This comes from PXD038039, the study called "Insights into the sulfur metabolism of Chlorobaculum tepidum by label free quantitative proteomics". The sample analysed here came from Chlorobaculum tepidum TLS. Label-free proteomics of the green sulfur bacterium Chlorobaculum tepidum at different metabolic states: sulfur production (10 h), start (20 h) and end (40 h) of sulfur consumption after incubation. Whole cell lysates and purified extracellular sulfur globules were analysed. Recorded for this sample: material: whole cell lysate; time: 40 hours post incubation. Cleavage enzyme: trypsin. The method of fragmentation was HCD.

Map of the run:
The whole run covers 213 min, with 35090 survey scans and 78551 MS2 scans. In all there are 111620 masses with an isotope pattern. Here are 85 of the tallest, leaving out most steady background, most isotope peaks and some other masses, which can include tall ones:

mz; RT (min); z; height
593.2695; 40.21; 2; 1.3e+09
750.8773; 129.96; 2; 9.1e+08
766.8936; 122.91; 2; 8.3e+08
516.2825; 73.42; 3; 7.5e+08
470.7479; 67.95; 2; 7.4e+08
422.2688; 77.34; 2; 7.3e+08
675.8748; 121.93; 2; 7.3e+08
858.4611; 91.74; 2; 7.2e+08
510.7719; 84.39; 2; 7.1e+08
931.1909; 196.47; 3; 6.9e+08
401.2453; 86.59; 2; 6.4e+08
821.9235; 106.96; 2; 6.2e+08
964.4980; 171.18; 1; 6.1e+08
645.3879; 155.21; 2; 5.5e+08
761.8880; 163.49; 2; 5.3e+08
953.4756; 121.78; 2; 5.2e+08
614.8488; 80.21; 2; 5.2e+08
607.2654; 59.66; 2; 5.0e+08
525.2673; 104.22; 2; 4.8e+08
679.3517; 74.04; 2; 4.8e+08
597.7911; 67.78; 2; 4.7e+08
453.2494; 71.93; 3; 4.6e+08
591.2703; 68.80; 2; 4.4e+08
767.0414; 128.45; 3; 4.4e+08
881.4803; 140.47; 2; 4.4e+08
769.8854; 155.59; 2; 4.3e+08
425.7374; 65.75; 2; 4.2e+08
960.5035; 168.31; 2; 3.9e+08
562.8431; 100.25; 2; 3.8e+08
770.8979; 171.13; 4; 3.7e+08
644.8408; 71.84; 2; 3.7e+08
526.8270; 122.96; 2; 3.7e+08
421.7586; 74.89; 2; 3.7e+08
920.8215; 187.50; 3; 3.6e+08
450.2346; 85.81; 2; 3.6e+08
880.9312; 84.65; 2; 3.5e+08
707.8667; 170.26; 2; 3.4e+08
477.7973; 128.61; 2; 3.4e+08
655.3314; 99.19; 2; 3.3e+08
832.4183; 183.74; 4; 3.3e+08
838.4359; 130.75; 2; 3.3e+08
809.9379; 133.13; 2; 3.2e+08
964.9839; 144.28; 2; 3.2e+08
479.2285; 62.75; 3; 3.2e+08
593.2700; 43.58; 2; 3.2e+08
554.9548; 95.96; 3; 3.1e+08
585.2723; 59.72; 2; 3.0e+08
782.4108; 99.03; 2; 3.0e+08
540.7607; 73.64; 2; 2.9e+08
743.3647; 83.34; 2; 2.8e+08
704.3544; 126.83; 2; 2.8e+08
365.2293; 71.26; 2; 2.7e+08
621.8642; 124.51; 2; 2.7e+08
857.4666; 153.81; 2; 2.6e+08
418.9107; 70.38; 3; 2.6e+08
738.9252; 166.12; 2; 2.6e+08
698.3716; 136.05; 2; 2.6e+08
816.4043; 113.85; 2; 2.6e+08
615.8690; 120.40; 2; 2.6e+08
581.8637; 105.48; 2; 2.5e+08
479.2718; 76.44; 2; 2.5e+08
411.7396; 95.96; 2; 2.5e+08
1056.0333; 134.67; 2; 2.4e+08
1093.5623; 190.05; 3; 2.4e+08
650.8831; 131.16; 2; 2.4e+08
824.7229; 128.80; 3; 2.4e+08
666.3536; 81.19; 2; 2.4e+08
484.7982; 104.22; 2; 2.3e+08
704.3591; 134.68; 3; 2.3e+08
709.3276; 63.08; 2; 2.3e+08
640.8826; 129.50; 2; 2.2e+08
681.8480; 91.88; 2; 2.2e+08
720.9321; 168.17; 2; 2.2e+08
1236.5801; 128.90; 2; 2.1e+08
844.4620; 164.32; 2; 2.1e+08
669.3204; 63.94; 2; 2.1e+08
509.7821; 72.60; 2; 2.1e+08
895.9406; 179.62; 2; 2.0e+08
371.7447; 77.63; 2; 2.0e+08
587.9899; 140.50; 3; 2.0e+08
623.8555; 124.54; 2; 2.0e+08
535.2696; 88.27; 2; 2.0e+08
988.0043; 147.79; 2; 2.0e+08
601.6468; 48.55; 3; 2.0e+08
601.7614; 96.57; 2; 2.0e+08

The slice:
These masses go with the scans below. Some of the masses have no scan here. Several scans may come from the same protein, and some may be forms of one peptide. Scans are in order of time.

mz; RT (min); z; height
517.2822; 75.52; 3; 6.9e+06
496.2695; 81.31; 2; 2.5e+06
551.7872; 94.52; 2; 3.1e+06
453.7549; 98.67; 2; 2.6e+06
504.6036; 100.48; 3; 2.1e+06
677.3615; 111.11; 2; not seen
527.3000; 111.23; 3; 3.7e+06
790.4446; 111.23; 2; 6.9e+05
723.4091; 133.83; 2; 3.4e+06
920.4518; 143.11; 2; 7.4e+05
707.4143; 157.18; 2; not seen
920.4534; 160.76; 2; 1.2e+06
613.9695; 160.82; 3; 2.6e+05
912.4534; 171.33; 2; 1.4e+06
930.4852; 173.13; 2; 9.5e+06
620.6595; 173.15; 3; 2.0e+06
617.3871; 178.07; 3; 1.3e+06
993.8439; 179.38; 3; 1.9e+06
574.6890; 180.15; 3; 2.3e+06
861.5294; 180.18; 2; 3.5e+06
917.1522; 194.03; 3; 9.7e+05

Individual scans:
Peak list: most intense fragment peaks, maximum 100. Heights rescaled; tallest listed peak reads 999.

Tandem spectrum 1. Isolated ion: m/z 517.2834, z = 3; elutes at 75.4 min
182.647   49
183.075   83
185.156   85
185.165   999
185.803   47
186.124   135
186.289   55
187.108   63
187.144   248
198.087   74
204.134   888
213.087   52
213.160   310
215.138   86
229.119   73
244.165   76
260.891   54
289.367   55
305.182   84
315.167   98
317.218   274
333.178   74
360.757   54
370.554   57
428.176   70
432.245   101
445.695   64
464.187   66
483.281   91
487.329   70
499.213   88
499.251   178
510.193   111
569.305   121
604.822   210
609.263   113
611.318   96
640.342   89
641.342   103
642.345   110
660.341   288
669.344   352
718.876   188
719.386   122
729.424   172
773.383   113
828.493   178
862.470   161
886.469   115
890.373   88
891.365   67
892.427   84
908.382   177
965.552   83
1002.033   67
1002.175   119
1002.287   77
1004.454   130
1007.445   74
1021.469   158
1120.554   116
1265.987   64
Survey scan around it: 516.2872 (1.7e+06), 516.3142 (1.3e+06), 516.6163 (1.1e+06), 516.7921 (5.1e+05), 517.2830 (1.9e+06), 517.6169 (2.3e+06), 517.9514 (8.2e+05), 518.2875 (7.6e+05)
Hits: {"IVEAGDHVNQGLIGK": "99%"}
From: 2-desacetyl-2-hydroxyethyl bacteriochlorophyllide A dehydrogenase (bchC, Q8KCJ7)
Peaks accounted for: a2 (185.17), y2-H2O (186.12), y2-NH3 (187.11), y2 (204.13), b2 (213.16), internal-VE (229.12), y5^2 (244.17), y3 (317.22), y9^2 (483.28), y11^2 (569.31), y12^2 (604.82), y13-H2O^2 (660.34), y13^2 (669.34), y14^2 (718.88), y7 (729.42), y8 (828.49), y9 (965.55)

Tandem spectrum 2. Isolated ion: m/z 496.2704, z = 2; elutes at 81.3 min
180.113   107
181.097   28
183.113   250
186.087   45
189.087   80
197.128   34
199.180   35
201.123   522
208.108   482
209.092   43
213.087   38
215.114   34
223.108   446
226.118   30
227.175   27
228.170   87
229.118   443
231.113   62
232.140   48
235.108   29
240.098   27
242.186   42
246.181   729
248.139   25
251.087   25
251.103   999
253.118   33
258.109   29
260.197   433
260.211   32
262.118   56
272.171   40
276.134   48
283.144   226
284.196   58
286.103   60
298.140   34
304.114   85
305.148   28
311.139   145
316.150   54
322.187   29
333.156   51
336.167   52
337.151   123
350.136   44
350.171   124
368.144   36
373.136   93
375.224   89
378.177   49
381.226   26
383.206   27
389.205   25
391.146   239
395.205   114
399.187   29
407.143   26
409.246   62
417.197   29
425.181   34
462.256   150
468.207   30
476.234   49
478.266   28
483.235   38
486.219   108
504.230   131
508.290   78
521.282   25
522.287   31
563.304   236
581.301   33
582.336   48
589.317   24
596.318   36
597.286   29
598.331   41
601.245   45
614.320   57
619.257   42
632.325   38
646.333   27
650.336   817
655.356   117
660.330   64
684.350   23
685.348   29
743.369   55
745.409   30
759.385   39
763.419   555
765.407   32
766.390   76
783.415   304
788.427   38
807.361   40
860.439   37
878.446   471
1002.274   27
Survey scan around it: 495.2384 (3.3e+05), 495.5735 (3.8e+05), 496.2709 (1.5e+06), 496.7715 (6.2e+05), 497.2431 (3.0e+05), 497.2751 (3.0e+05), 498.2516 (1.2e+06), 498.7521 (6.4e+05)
Hits: {"LDISTSDIK": "99%"}
From: 2-desacetyl-2-hydroxyethyl bacteriochlorophyllide A dehydrogenase (bchC, Q8KCJ7)
Peaks accounted for: a2 (201.12), b2 (229.12), y2-H2O (242.19), y2 (260.20), internal-TSD-H2O (286.10), internal-DIS-H2O (298.14), internal-TSD (304.11), internal-DIS (316.15), y3 (375.22), internal-ISTS (389.21), internal-STSD (391.15), internal-DIST (417.20), y4 (462.26), y5 (563.30), y6-H2O (632.33), y6 (650.34), y7-H2O (745.41), y7 (763.42), y8-H2O (860.44), y8 (878.45)

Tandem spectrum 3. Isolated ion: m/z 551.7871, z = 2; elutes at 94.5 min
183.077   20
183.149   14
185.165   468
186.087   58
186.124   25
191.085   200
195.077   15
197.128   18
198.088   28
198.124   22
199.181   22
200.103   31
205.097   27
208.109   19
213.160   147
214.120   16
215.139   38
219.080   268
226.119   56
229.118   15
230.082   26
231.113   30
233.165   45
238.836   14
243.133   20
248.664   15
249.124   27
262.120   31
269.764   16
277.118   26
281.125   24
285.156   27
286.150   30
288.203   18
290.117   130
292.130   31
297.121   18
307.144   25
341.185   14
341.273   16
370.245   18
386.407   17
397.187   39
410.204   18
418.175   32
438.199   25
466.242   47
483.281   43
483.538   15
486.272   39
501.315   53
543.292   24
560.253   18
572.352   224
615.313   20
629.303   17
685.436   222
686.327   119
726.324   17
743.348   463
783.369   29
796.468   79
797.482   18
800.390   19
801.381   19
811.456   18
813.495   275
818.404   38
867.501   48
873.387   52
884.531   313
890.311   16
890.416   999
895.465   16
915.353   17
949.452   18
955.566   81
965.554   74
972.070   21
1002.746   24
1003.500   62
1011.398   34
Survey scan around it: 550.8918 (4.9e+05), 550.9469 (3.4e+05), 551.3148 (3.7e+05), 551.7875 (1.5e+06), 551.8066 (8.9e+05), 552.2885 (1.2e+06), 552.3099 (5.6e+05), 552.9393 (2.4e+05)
Hits: {"VIFGGYYQR": "99%"}
From: 2-desacetyl-2-hydroxyethyl bacteriochlorophyllide A dehydrogenase (bchC, Q8KCJ7)
Peaks accounted for: a2 (185.17), internal-FG (205.10), b2 (213.16), internal-FGG (262.12), y2-NH3 (286.15), internal-YQ (292.13), y3 (466.24), y4 (629.30), y5 (686.33), y6-NH3 (726.32), y6 (743.35), b7 (800.39), y7-NH3 (873.39), y7 (890.42), y8 (1003.50)
Further peaks fit a co-eluting peptide: M(ox)AAQIANVLR (2+), giving b2 (219.08), y2 (288.20), b3 (290.12), b4 (418.18), y4 (501.32), y5 (572.35), y6 (685.44), y7 (813.50), y8 (884.53), y9 (955.57)

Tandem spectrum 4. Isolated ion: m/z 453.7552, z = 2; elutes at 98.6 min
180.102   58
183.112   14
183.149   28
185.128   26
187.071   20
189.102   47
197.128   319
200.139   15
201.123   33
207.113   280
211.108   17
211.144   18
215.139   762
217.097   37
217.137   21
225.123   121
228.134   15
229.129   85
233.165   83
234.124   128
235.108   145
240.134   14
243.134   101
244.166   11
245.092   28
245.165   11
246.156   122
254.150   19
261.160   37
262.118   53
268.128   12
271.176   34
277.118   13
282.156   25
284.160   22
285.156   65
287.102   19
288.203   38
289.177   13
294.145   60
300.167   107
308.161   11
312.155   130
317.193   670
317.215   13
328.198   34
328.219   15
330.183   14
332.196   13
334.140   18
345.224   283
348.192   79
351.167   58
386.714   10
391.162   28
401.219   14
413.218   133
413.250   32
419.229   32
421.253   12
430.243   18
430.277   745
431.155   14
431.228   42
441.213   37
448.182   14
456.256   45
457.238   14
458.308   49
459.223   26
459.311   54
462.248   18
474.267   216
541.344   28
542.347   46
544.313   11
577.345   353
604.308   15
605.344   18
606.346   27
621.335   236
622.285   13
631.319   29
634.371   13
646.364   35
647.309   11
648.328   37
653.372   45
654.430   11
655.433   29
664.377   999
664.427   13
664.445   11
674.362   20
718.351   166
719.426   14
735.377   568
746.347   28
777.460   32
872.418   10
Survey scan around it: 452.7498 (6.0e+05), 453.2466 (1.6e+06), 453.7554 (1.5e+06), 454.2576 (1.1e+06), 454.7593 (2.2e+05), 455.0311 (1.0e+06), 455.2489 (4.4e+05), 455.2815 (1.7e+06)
Hits: {"ELSFIAAR": "99%"}
From: 2-desacetyl-2-hydroxyethyl bacteriochlorophyllide A dehydrogenase (bchC, Q8KCJ7)
Peaks accounted for: internal-LS-H2O (183.11), internal-IA (185.13), internal-LS (201.12), internal-SF-CO (207.11), a2 (215.14), internal-SF-H2O (217.10), b2-H2O (225.12), y2-NH3 (229.13), internal-FI-CO (233.17), internal-SF (235.11), b2 (243.13), y2 (246.16), internal-FI (261.16), y5^2 (289.18), y3-NH3 (300.17), b3-H2O (312.16), y3 (317.19), internal-LSF-H2O (330.18), internal-FIA (332.20), internal-LSF (348.19), y4-NH3 (413.25), internal-SFIA (419.23), y4 (430.28), b4-H2O (459.22), y5 (577.35), y6-H2O (646.36), y6 (664.38), y7 (777.46)
Further peaks fit a co-eluting peptide: GINFEGLR (2+), giving b3 (285.16), y2 (288.20), y3 (345.22), y4 (474.27), y5 (621.34), y6 (735.38)

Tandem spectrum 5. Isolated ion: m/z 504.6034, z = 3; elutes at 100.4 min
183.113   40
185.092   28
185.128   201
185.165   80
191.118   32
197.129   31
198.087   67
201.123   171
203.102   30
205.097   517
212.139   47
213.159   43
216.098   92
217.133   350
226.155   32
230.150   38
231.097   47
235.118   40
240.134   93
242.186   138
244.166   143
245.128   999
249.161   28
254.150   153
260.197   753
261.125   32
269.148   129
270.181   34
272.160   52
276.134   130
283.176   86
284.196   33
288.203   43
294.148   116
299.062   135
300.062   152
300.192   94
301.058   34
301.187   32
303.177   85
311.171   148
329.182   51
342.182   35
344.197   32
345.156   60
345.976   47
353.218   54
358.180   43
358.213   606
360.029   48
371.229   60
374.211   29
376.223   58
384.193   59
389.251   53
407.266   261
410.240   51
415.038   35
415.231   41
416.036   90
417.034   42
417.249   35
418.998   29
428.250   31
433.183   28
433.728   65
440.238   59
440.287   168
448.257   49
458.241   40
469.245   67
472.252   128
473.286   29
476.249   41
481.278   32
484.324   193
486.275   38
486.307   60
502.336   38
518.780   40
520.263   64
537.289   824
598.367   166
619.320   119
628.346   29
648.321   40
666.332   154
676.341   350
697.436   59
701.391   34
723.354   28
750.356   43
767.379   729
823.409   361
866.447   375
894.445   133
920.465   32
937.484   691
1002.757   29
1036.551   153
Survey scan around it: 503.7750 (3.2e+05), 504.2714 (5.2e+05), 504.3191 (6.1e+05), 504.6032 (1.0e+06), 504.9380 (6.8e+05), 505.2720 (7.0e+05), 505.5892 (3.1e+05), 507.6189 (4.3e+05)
Hits: {"FGASLVAVTEPHQR": "99%"}
From: 2-desacetyl-2-hydroxyethyl bacteriochlorophyllide A dehydrogenase (bchC, Q8KCJ7)
Peaks accounted for: internal-GAS-H2O (198.09), b2 (205.10), internal-GAS (216.10), internal-ASL-H2O (254.15), y4^2 (269.15), internal-VAV (270.18), internal-ASL (272.16), b3 (276.13), internal-LVA (284.20), internal-SLV (300.19), y2 (303.18), internal-GASL (329.18), b4-H2O (345.16), internal-ASLV (371.23), y6^2 (384.19), y7^2 (433.73), y3 (440.24), a5 (448.26), b5-H2O (458.24), y8^2 (469.25), b5 (476.25), y9^2 (518.78), y4-NH3 (520.26), y4 (537.29), b7-H2O (628.35), y5-H2O (648.32), y5 (666.33), y6-NH3 (750.36), y6 (767.38), y7 (866.45), y8-NH3 (920.47), y8 (937.48), y9 (1036.55)
Further peaks fit a co-eluting peptide: IAFGFGGNPK (2+), giving b2 (185.13), y2 (244.17), y4 (415.23), y5 (472.25), y6 (619.32), y7 (676.34), y8 (823.41), y9 (894.45)

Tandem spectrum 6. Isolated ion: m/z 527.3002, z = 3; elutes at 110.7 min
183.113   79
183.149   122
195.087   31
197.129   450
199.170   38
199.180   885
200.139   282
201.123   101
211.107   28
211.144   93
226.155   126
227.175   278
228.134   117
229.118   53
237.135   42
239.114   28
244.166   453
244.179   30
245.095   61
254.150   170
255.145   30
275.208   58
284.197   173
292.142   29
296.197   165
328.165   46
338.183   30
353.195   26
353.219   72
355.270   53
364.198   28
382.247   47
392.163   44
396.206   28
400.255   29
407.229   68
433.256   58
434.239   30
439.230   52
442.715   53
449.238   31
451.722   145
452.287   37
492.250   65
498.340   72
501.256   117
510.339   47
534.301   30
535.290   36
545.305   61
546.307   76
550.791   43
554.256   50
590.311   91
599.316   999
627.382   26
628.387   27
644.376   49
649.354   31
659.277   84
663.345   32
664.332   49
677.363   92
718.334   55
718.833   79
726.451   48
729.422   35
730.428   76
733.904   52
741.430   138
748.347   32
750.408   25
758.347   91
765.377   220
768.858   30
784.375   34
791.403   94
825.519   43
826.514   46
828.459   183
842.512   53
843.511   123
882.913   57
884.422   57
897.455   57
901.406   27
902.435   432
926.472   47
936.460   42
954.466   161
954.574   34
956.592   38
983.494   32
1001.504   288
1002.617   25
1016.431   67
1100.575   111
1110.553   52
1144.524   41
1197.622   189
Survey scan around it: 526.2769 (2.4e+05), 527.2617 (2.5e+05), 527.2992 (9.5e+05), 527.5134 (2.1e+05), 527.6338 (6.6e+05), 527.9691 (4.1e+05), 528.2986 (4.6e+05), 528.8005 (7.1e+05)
Hits: {"LLGVPVVHTEQYPK": "99%"}
From: Hydrolase, isochorismatase family (CT1677, Q8KBV5)
Peaks accounted for: internal-VP (197.13), a2 (199.18), y2-H2O (226.16), b2 (227.18), internal-VH (237.14), internal-HT (239.11), y2 (244.17), internal-GVP (254.15), b3 (284.20), internal-VPV (296.20), internal-VHT (338.18), internal-GVPV (353.22), y3 (407.23), internal-PVVH (433.26), y7-H2O^2 (442.72), y7^2 (451.72), y8-H2O^2 (492.25), y8^2 (501.26), internal-PVVHT (534.30), y4 (535.29), y9^2 (550.79), y10-H2O^2 (590.31), y10^2 (599.32), internal-PVVHTE (663.35), y5 (664.33), y12^2 (677.36), y13^2 (733.90), y6-NH3 (748.35), y6 (765.38), y7-H2O (884.42), y7 (902.44), y8-H2O (983.49), y8 (1001.50), y9 (1100.58), y10 (1197.62)
Further peaks fit a co-eluting peptide: NISPPLTWK (2+), giving b2 (228.13), y3 (434.24), y5 (644.38), y6 (741.43), y7 (828.46)

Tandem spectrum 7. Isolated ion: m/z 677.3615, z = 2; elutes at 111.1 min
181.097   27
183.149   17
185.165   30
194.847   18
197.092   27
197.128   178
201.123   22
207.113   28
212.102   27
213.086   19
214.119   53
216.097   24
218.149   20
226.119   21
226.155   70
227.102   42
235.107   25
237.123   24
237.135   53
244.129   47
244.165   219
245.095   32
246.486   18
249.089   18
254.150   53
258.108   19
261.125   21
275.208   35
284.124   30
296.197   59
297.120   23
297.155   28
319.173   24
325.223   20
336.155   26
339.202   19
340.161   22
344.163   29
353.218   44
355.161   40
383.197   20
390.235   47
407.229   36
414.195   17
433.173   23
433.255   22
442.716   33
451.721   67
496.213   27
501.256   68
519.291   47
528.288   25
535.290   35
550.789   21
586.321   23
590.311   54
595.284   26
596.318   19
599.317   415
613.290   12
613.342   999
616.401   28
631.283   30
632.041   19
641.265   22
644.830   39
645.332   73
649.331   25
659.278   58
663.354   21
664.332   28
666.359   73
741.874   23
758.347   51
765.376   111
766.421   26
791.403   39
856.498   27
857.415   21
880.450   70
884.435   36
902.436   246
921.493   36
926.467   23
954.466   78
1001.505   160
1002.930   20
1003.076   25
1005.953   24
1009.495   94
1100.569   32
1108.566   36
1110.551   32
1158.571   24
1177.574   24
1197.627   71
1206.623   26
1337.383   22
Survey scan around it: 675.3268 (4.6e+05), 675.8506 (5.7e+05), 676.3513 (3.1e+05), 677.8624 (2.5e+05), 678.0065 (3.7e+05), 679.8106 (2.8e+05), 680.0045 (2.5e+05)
Against scan 6, this peptide measures about 226.17 Da lighter. The peaks in common include that scan's y7, y7^2, y8, y8^2, y9, y9^2, y10 and y10^2.
Hits: {"GVPVVHTEQYPK": "99%"}
From: Hydrolase, isochorismatase family (CT1677, Q8KBV5)
Peaks accounted for: a3 (226.16), y2 (244.17), b3 (254.15), internal-VPV (296.20), a4 (325.22), b4 (353.22), y3 (407.23), internal-PVVH (433.26), y7-H2O^2 (442.72), y7^2 (451.72), internal-HTEQ (496.21), y8^2 (501.26), y4 (535.29), y9^2 (550.79), y10-H2O^2 (590.31), y10^2 (599.32), y5 (664.33), y6 (765.38), y7 (902.44), y8 (1001.51), y9 (1100.57), b10 (1110.55), y10 (1197.63)

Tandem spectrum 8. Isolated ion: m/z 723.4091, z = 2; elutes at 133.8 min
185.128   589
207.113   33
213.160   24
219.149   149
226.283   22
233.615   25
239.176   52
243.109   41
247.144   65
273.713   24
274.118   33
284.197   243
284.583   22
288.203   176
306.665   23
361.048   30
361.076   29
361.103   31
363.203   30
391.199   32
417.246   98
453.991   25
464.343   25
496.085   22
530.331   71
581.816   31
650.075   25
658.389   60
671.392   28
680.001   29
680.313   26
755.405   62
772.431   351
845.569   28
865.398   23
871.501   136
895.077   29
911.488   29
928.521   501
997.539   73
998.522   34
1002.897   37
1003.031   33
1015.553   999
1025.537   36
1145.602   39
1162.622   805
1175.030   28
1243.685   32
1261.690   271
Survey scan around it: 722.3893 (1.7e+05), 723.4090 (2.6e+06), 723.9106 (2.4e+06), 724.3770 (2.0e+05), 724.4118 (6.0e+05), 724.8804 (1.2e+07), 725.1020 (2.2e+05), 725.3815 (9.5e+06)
Hits: {"AIVFSGVNQIELR": "99%"}
From: 2-desacetyl-2-hydroxyethyl bacteriochlorophyllide A dehydrogenase (bchC, Q8KCJ7)
Peaks accounted for: b2 (185.13), internal-IV (213.16), internal-VF-CO (219.15), internal-NQ (243.11), internal-VF (247.14), b3 (284.20), y2 (288.20), internal-VFSG (391.20), y3 (417.25), y4 (530.33), y10^2 (581.82), y5 (658.39), y6-NH3 (755.41), y6 (772.43), y7 (871.50), y8-NH3 (911.49), y8 (928.52), y9-H2O (997.54), y9-NH3 (998.52), y9 (1015.55), y10-NH3 (1145.60), y10 (1162.62), y11-H2O (1243.69), y11 (1261.69)

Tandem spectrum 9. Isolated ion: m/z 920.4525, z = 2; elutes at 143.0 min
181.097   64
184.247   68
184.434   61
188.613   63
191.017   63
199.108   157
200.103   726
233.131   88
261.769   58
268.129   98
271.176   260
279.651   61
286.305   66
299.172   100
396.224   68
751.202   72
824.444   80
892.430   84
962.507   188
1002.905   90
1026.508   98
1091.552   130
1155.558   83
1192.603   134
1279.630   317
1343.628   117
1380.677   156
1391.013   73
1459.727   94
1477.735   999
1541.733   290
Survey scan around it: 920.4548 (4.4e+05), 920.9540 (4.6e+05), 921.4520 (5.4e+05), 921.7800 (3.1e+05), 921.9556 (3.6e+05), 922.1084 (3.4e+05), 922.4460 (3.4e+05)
Hits: {"AGAVPTSTEMAM(ox)FELLR": "70%", "AGAVPTSTEM(ox)AMFELLR": "15%"}
These differ only in where the modification sits.
From: Hydrolase, isochorismatase family (CT1677, Q8KBV5)
Peaks accounted for, taking the likeliest candidate: b3 (200.10), y2-NH3 (271.18), b4 (299.17), b5 (396.22), y6 (824.44), y8-CH4SO (962.51), y8 (1026.51), y9-CH4SO (1091.55), y9 (1155.56), y10-CH4SO (1192.60), y11-CH4SO (1279.63), y11 (1343.63), y12-CH4SO (1380.68), y13-CH4SO (1477.74), y13 (1541.73)

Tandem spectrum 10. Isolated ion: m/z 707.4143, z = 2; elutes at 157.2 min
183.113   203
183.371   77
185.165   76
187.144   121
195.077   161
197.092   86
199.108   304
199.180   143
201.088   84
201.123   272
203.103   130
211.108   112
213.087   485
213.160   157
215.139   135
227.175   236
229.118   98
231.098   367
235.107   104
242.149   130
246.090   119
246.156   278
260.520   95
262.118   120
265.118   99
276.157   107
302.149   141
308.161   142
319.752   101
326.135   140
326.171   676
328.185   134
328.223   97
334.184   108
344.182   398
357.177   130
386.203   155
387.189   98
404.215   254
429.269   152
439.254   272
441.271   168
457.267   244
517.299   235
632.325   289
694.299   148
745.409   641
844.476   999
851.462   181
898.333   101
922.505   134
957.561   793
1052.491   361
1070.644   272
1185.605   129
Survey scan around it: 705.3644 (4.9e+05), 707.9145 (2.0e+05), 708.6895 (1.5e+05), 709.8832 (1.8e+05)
Hits: {"ETLLLVIDIQEK": "99%"}
From: Hydrolase, isochorismatase family (CT1677, Q8KBV5)
Peaks accounted for: internal-LV-CO (185.17), internal-TL-CO (187.14), internal-LL-CO (199.18), internal-ID-CO (201.12), a2 (203.10), b2-H2O (213.09), internal-LV (213.16), internal-TL (215.14), internal-LL (227.18), internal-ID (229.12), b2 (231.10), internal-IQ (242.15), y2 (276.16), b3-H2O (326.17), internal-VID (328.19), internal-TLL (328.22), b3 (344.18), internal-DIQ (357.18), y3-H2O (386.20), y3-NH3 (387.19), y3 (404.22), a4 (429.27), b4-H2O (439.25), internal-LVID (441.27), b4 (457.27), y4 (517.30), y5 (632.33), y6 (745.41), y7 (844.48), y8 (957.56), y9 (1070.64)

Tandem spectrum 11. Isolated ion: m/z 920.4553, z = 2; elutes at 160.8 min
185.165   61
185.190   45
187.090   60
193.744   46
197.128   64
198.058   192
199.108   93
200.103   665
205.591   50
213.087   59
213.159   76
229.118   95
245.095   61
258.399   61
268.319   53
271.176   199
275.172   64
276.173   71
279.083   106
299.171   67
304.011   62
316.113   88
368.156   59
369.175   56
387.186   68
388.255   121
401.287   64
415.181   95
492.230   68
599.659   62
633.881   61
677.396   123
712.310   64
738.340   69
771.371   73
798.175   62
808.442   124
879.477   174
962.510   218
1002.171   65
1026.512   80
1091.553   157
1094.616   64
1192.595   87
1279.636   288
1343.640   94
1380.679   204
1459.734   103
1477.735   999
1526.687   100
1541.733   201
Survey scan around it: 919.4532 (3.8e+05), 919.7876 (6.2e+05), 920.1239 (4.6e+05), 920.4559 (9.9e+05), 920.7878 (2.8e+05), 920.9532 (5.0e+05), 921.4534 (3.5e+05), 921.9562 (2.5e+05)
Hits: {"AGAVPTSTEM(ox)AMFELLR": "99%"}
From: Hydrolase, isochorismatase family (CT1677, Q8KBV5)
Peaks accounted for: b3 (200.10), y2-NH3 (271.18), b4 (299.17), internal-PTST (387.19), y3 (401.29), y5 (677.40), y13^2 (771.37), y6 (808.44), y7 (879.48), y8-CH4SO (962.51), y8 (1026.51), y9-CH4SO (1091.55), y11-CH4SO (1279.64), y11 (1343.64), y12-CH4SO (1380.68), y13-CH4SO (1477.74), y13 (1541.73)

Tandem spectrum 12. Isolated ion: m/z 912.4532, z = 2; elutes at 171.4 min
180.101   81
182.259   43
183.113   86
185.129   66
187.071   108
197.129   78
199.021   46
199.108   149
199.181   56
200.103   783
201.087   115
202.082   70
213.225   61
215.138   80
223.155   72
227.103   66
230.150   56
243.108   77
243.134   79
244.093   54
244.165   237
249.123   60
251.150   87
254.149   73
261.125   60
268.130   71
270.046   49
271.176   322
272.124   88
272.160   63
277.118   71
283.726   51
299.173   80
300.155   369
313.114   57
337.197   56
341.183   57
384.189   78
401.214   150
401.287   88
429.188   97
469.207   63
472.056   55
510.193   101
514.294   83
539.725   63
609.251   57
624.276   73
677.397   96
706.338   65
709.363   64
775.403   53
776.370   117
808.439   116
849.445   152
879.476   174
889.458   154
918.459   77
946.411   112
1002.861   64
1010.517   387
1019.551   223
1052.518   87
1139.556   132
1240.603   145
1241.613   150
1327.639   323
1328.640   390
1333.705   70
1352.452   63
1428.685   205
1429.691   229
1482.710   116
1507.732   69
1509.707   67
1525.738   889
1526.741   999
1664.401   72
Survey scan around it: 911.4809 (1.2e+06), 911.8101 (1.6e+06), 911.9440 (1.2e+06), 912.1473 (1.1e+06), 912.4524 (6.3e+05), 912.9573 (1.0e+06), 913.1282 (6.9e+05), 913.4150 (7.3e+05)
Against scan 11, the neutral mass is about 16.00 Da lighter. Shared peaks include that scan's b3, b4, y3, y5, y6 and y7. Shifted by that mass: scan 11's y8 to 1010.52, y11 to 1327.64, y13 to 1525.74.
Hits: {"AGAVPTSTEMAMFELLR": "99%"}
From: Hydrolase, isochorismatase family (CT1677, Q8KBV5)
Peaks accounted for: b3 (200.10), y2-NH3 (271.18), b4 (299.17), y3 (401.29), y5 (677.40), y12-NH3^2 (706.34), y6 (808.44), y7 (879.48), y8 (1010.52), y9 (1139.56), y10 (1240.60), y10 13C (1241.61), y11 (1327.64), y11 13C (1328.64), y12 (1428.69), y12 13C (1429.69), y13-H2O (1507.73), y13 (1525.74), y13 13C (1526.74)
Further peaks fit a co-eluting peptide: LM(ox)TTNDILIGGEESGGIGITSFLPER (3+), giving b2 (261.13), y3 (401.21), y7 (849.45), b8 (918.46), y9 (1019.55), y13 (1333.71)

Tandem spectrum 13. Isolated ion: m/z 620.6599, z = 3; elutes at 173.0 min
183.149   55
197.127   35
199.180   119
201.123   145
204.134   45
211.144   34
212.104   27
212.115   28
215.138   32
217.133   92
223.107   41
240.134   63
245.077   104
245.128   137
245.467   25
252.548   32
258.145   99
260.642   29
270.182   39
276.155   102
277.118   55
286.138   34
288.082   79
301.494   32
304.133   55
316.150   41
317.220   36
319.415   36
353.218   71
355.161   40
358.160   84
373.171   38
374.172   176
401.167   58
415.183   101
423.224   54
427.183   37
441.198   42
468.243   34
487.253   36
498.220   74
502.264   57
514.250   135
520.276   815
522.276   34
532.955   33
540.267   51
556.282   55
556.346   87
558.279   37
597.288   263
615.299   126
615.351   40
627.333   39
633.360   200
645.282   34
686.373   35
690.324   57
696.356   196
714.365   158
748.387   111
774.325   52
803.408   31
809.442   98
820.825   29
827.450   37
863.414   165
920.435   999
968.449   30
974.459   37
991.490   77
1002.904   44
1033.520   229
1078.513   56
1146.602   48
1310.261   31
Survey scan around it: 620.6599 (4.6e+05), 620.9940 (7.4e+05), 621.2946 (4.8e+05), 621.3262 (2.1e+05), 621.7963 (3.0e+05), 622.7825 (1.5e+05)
Hits: {"TVDELGVLIGDDLPFEK": "99%"}
From: Hydrolase, isochorismatase family (CT1677, Q8KBV5)
Peaks accounted for: internal-LP-CO (183.15), b2 (201.12), internal-LP (211.14), y3^2 (212.12), internal-PF-CO (217.13), internal-DE (245.08), internal-PF (245.13), y2-H2O (258.15), y4^2 (260.64), internal-LGV (270.18), y2 (276.16), internal-FE (277.12), internal-IGD (286.14), internal-GDD (288.08), b3 (316.15), internal-DEL (358.16), internal-PFE (374.17), internal-IGDD (401.17), internal-DELG (415.18), y3 (423.22), b4-H2O (427.18), internal-DDLP (441.20), internal-LPFE (487.25), y4-H2O (502.26), y4 (520.28), b5-H2O (540.27), b5 (558.28), b6-H2O (597.29), b6 (615.30), y5-H2O (615.35), y5 (633.36), a7 (686.37), b7-H2O (696.36), b7 (714.37), y6 (748.39), b8-H2O (809.44), b8 (827.45), y7 (863.41), y8 (920.44), y9 (1033.52), y10 (1146.60)

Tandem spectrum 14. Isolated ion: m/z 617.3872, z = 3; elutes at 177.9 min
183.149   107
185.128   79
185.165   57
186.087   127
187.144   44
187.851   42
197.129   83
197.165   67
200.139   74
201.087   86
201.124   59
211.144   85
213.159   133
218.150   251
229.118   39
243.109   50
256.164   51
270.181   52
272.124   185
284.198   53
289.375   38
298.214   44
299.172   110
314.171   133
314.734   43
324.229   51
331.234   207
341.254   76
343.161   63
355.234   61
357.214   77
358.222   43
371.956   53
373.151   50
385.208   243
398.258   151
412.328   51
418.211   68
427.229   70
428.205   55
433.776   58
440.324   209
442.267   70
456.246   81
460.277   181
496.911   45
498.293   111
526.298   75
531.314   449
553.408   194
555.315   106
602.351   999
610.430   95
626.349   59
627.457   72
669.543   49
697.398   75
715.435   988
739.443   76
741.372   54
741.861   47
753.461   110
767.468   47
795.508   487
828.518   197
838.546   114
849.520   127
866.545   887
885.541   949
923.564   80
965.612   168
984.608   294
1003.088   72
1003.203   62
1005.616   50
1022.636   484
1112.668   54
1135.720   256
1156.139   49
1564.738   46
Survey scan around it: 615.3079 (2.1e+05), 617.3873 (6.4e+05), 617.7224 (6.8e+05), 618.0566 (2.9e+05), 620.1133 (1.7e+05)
Hits: {"KVLVLGQGAVGILAAELAK": "99%"}
From: 2-desacetyl-2-hydroxyethyl bacteriochlorophyllide A dehydrogenase (bchC, Q8KCJ7)
Peaks accounted for: internal-LA (185.13), internal-VL-CO (185.17), internal-GQ (186.09), y2-H2O (200.14), internal-AE (201.09), y2-NH3 (201.12), b2-NH3 (211.14), internal-VL (213.16), y2 (218.15), internal-GQG (243.11), internal-LAA (256.16), internal-VLG (270.18), internal-AAE (272.12), internal-GIL (284.20), internal-ILA (298.21), internal-LGQ (299.17), internal-AEL (314.17), b3-NH3 (324.23), y3 (331.23), b3 (341.25), internal-GILA (355.23), y7^2 (358.22), internal-LAAE (385.21), b8^2 (398.26), a4 (412.33), b9^2 (433.78), b4 (440.32), y4-H2O (442.27), y4 (460.28), y5 (531.31), b5 (553.41), y6 (602.35), b6 (610.43), y7 (715.44), b8 (795.51), y8 (828.52), a9 (838.55), b9-NH3 (849.52), b9 (866.55), y9 (885.54), b10 (965.61), y10 (984.61), b11-NH3 (1005.62), b11 (1022.64), y12 (1112.67), b12 (1135.72)

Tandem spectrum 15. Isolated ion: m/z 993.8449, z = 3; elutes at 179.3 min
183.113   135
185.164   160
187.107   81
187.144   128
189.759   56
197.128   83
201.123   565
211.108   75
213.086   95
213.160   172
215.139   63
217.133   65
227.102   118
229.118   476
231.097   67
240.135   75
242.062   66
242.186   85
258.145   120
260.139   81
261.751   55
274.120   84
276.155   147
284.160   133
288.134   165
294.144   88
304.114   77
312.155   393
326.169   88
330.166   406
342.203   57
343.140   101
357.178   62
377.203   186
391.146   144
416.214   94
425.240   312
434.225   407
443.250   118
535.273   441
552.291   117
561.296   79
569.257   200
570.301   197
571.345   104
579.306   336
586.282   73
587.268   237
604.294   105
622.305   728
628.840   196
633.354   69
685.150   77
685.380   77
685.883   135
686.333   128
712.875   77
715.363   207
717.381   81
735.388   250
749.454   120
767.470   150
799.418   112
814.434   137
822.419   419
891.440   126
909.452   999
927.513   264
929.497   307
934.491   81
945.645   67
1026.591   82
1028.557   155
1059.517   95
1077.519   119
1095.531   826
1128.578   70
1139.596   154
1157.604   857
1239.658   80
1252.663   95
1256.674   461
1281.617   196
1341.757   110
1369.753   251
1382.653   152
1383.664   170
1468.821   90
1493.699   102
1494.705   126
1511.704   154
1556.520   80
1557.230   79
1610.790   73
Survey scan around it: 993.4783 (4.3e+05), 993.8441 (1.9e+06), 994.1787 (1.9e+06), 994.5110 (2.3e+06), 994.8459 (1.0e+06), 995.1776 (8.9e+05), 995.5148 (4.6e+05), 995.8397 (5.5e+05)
Hits: {"EVTLKPVSSTDVLVETWWSSISTGTEK": "99%"}
From: 2-desacetyl-2-hydroxyethyl bacteriochlorophyllide A dehydrogenase (bchC, Q8KCJ7)
Peaks accounted for: internal-VL-CO (185.16), internal-VS (187.11), internal-TL-CO (187.14), internal-PV (197.13), a2 (201.12), b2-H2O (211.11), internal-ET-H2O (213.09), internal-VL (213.16), internal-TL (215.14), b2 (229.12), internal-ET (231.10), internal-LK (242.19), y2-H2O (258.15), internal-TW-CO (260.14), internal-WS (274.12), y2 (276.16), internal-PVS (284.16), internal-TW (288.13), internal-STD (304.11), b3-H2O (312.16), b3 (330.17), internal-LVE (342.20), y3 (377.20), internal-SSTD (391.15), y4-H2O (416.21), b4-H2O (425.24), y4 (434.23), b4 (443.25), y5 (535.27), b11-H2O^2 (570.30), b5 (571.35), b11^2 (579.31), internal-PVSSTD (587.27), y6-H2O (604.29), y6 (622.31), b12^2 (628.84), b13^2 (685.38), y7-H2O (717.38), y7 (735.39), b7-H2O (749.45), b7 (767.47), y8 (822.42), y9-H2O (891.44), y9 (909.45), b17-NH3^2 (934.49), y10-H2O (1077.52), y10 (1095.53), b11-H2O (1139.60), b11 (1157.60), b12 (1256.67), y11 (1281.62), a13 (1341.76), b13 (1369.75), y12 (1382.65), y12 13C (1383.66), b14 (1468.82), y13-H2O (1493.70), y13-H2O 13C (1494.71), y13 (1511.70)

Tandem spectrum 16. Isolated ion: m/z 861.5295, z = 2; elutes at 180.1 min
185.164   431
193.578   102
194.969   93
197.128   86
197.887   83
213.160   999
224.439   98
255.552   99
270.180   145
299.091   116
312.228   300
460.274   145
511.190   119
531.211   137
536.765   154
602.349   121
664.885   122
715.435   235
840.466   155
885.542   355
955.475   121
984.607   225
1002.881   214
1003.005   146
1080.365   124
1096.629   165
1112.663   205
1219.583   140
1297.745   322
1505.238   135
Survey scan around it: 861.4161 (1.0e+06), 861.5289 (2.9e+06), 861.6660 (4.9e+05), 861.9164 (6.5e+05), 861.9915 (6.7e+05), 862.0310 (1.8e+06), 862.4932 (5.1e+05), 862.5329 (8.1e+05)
Against scan 14, this peptide measures about 128.10 Da lighter. Recurring here: that scan's y4, y6, y7, y9, y10 and y12. Moved by the same mass: that scan's b3 to 213.16 (b2 here), b4 to 312.23 (b3 here).
Hits: {"VLVLGQGAVGILAAELAK": "99%"}
From: 2-desacetyl-2-hydroxyethyl bacteriochlorophyllide A dehydrogenase (bchC, Q8KCJ7)
Peaks accounted for: a2 (185.16), b2 (213.16), internal-VLG (270.18), b3 (312.23), y4 (460.27), y6 (602.35), y7 (715.44), y9 (885.54), y10 (984.61), y12 (1112.66), y14 (1297.75)

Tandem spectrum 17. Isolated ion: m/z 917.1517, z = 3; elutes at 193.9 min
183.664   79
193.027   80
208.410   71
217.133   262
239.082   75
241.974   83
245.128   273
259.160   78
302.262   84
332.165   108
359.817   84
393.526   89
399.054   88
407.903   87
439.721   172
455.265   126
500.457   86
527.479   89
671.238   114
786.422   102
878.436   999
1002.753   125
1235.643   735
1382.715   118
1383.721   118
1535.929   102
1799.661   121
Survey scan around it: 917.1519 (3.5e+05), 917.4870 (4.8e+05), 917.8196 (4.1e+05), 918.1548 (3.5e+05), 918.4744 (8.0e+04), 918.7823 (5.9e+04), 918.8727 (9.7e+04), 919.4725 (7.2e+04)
Hits: {"M(ox)ALNGLIPSPPFIFPFIPGYETVGR": "60%"}
From: 2-desacetyl-2-hydroxyethyl bacteriochlorophyllide A dehydrogenase (bchC, Q8KCJ7), if the peptide is right
Peaks accounted for: internal-PF-CO (217.13), internal-PF (245.13), b3 (332.17), y8^2 (439.72), internal-PPFI (455.27), y8 (878.44), y11 (1235.64), y12 (1382.72), y12 13C (1383.72)

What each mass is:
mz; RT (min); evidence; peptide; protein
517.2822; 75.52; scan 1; IVEAGDHVNQGLIGK; bchC
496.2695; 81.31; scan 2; LDISTSDIK; bchC
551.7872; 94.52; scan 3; VIFGGYYQR; bchC
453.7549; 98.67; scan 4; ELSFIAAR; bchC
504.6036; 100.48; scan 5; FGASLVAVTEPHQR; bchC
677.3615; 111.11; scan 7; GVPVVHTEQYPK; Hydrolase, isochorismatase family (Q8KBV5)
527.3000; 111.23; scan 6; LLGVPVVHTEQYPK; Hydrolase, isochorismatase family (Q8KBV5)
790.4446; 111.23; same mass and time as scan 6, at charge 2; LLGVPVVHTEQYPK; Hydrolase, isochorismatase family (Q8KBV5)
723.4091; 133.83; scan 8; AIVFSGVNQIELR; bchC
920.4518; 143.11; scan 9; AGAVPTSTEMAM(ox)FELLR (site uncertain); Hydrolase, isochorismatase family (Q8KBV5)
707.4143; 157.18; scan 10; ETLLLVIDIQEK; Hydrolase, isochorismatase family (Q8KBV5)
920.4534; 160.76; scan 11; AGAVPTSTEM(ox)AMFELLR; Hydrolase, isochorismatase family (Q8KBV5)
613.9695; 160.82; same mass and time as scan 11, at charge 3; AGAVPTSTEM(ox)AMFELLR; Hydrolase, isochorismatase family (Q8KBV5)
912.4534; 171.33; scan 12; AGAVPTSTEMAMFELLR; Hydrolase, isochorismatase family (Q8KBV5)
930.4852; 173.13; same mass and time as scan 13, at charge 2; TVDELGVLIGDDLPFEK; Hydrolase, isochorismatase family (Q8KBV5)
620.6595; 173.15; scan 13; TVDELGVLIGDDLPFEK; Hydrolase, isochorismatase family (Q8KBV5)
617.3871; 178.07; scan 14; KVLVLGQGAVGILAAELAK; bchC
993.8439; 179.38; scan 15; EVTLKPVSSTDVLVETWWSSISTGTEK; bchC
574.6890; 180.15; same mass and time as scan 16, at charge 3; VLVLGQGAVGILAAELAK; bchC
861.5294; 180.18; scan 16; VLVLGQGAVGILAAELAK; bchC
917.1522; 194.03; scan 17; M(ox)ALNGLIPSPPFIFPFIPGYETVGR (uncertain); bchC, if the peptide is right

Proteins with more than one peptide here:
- Scans 1, 2, 3, 4, 5, 8, 14, 15 and 16: 9 peptides of 2-desacetyl-2-hydroxyethyl bacteriochlorophyllide A dehydrogenase (bchC, Q8KCJ7). These scans cover residues 8-47, 73-87, 152-170, 172-185, 187-195, 238-246 and 258-265 of its 337 residues. Scan 17 may belong here too.
- Scans 6, 7, 9, 10, 11, 12 and 13: 5 peptides of Hydrolase, isochorismatase family (CT1677, Q8KBV5). These scans cover residues 6-17, 41-54, 59-75 and 148-164 of its 181 residues.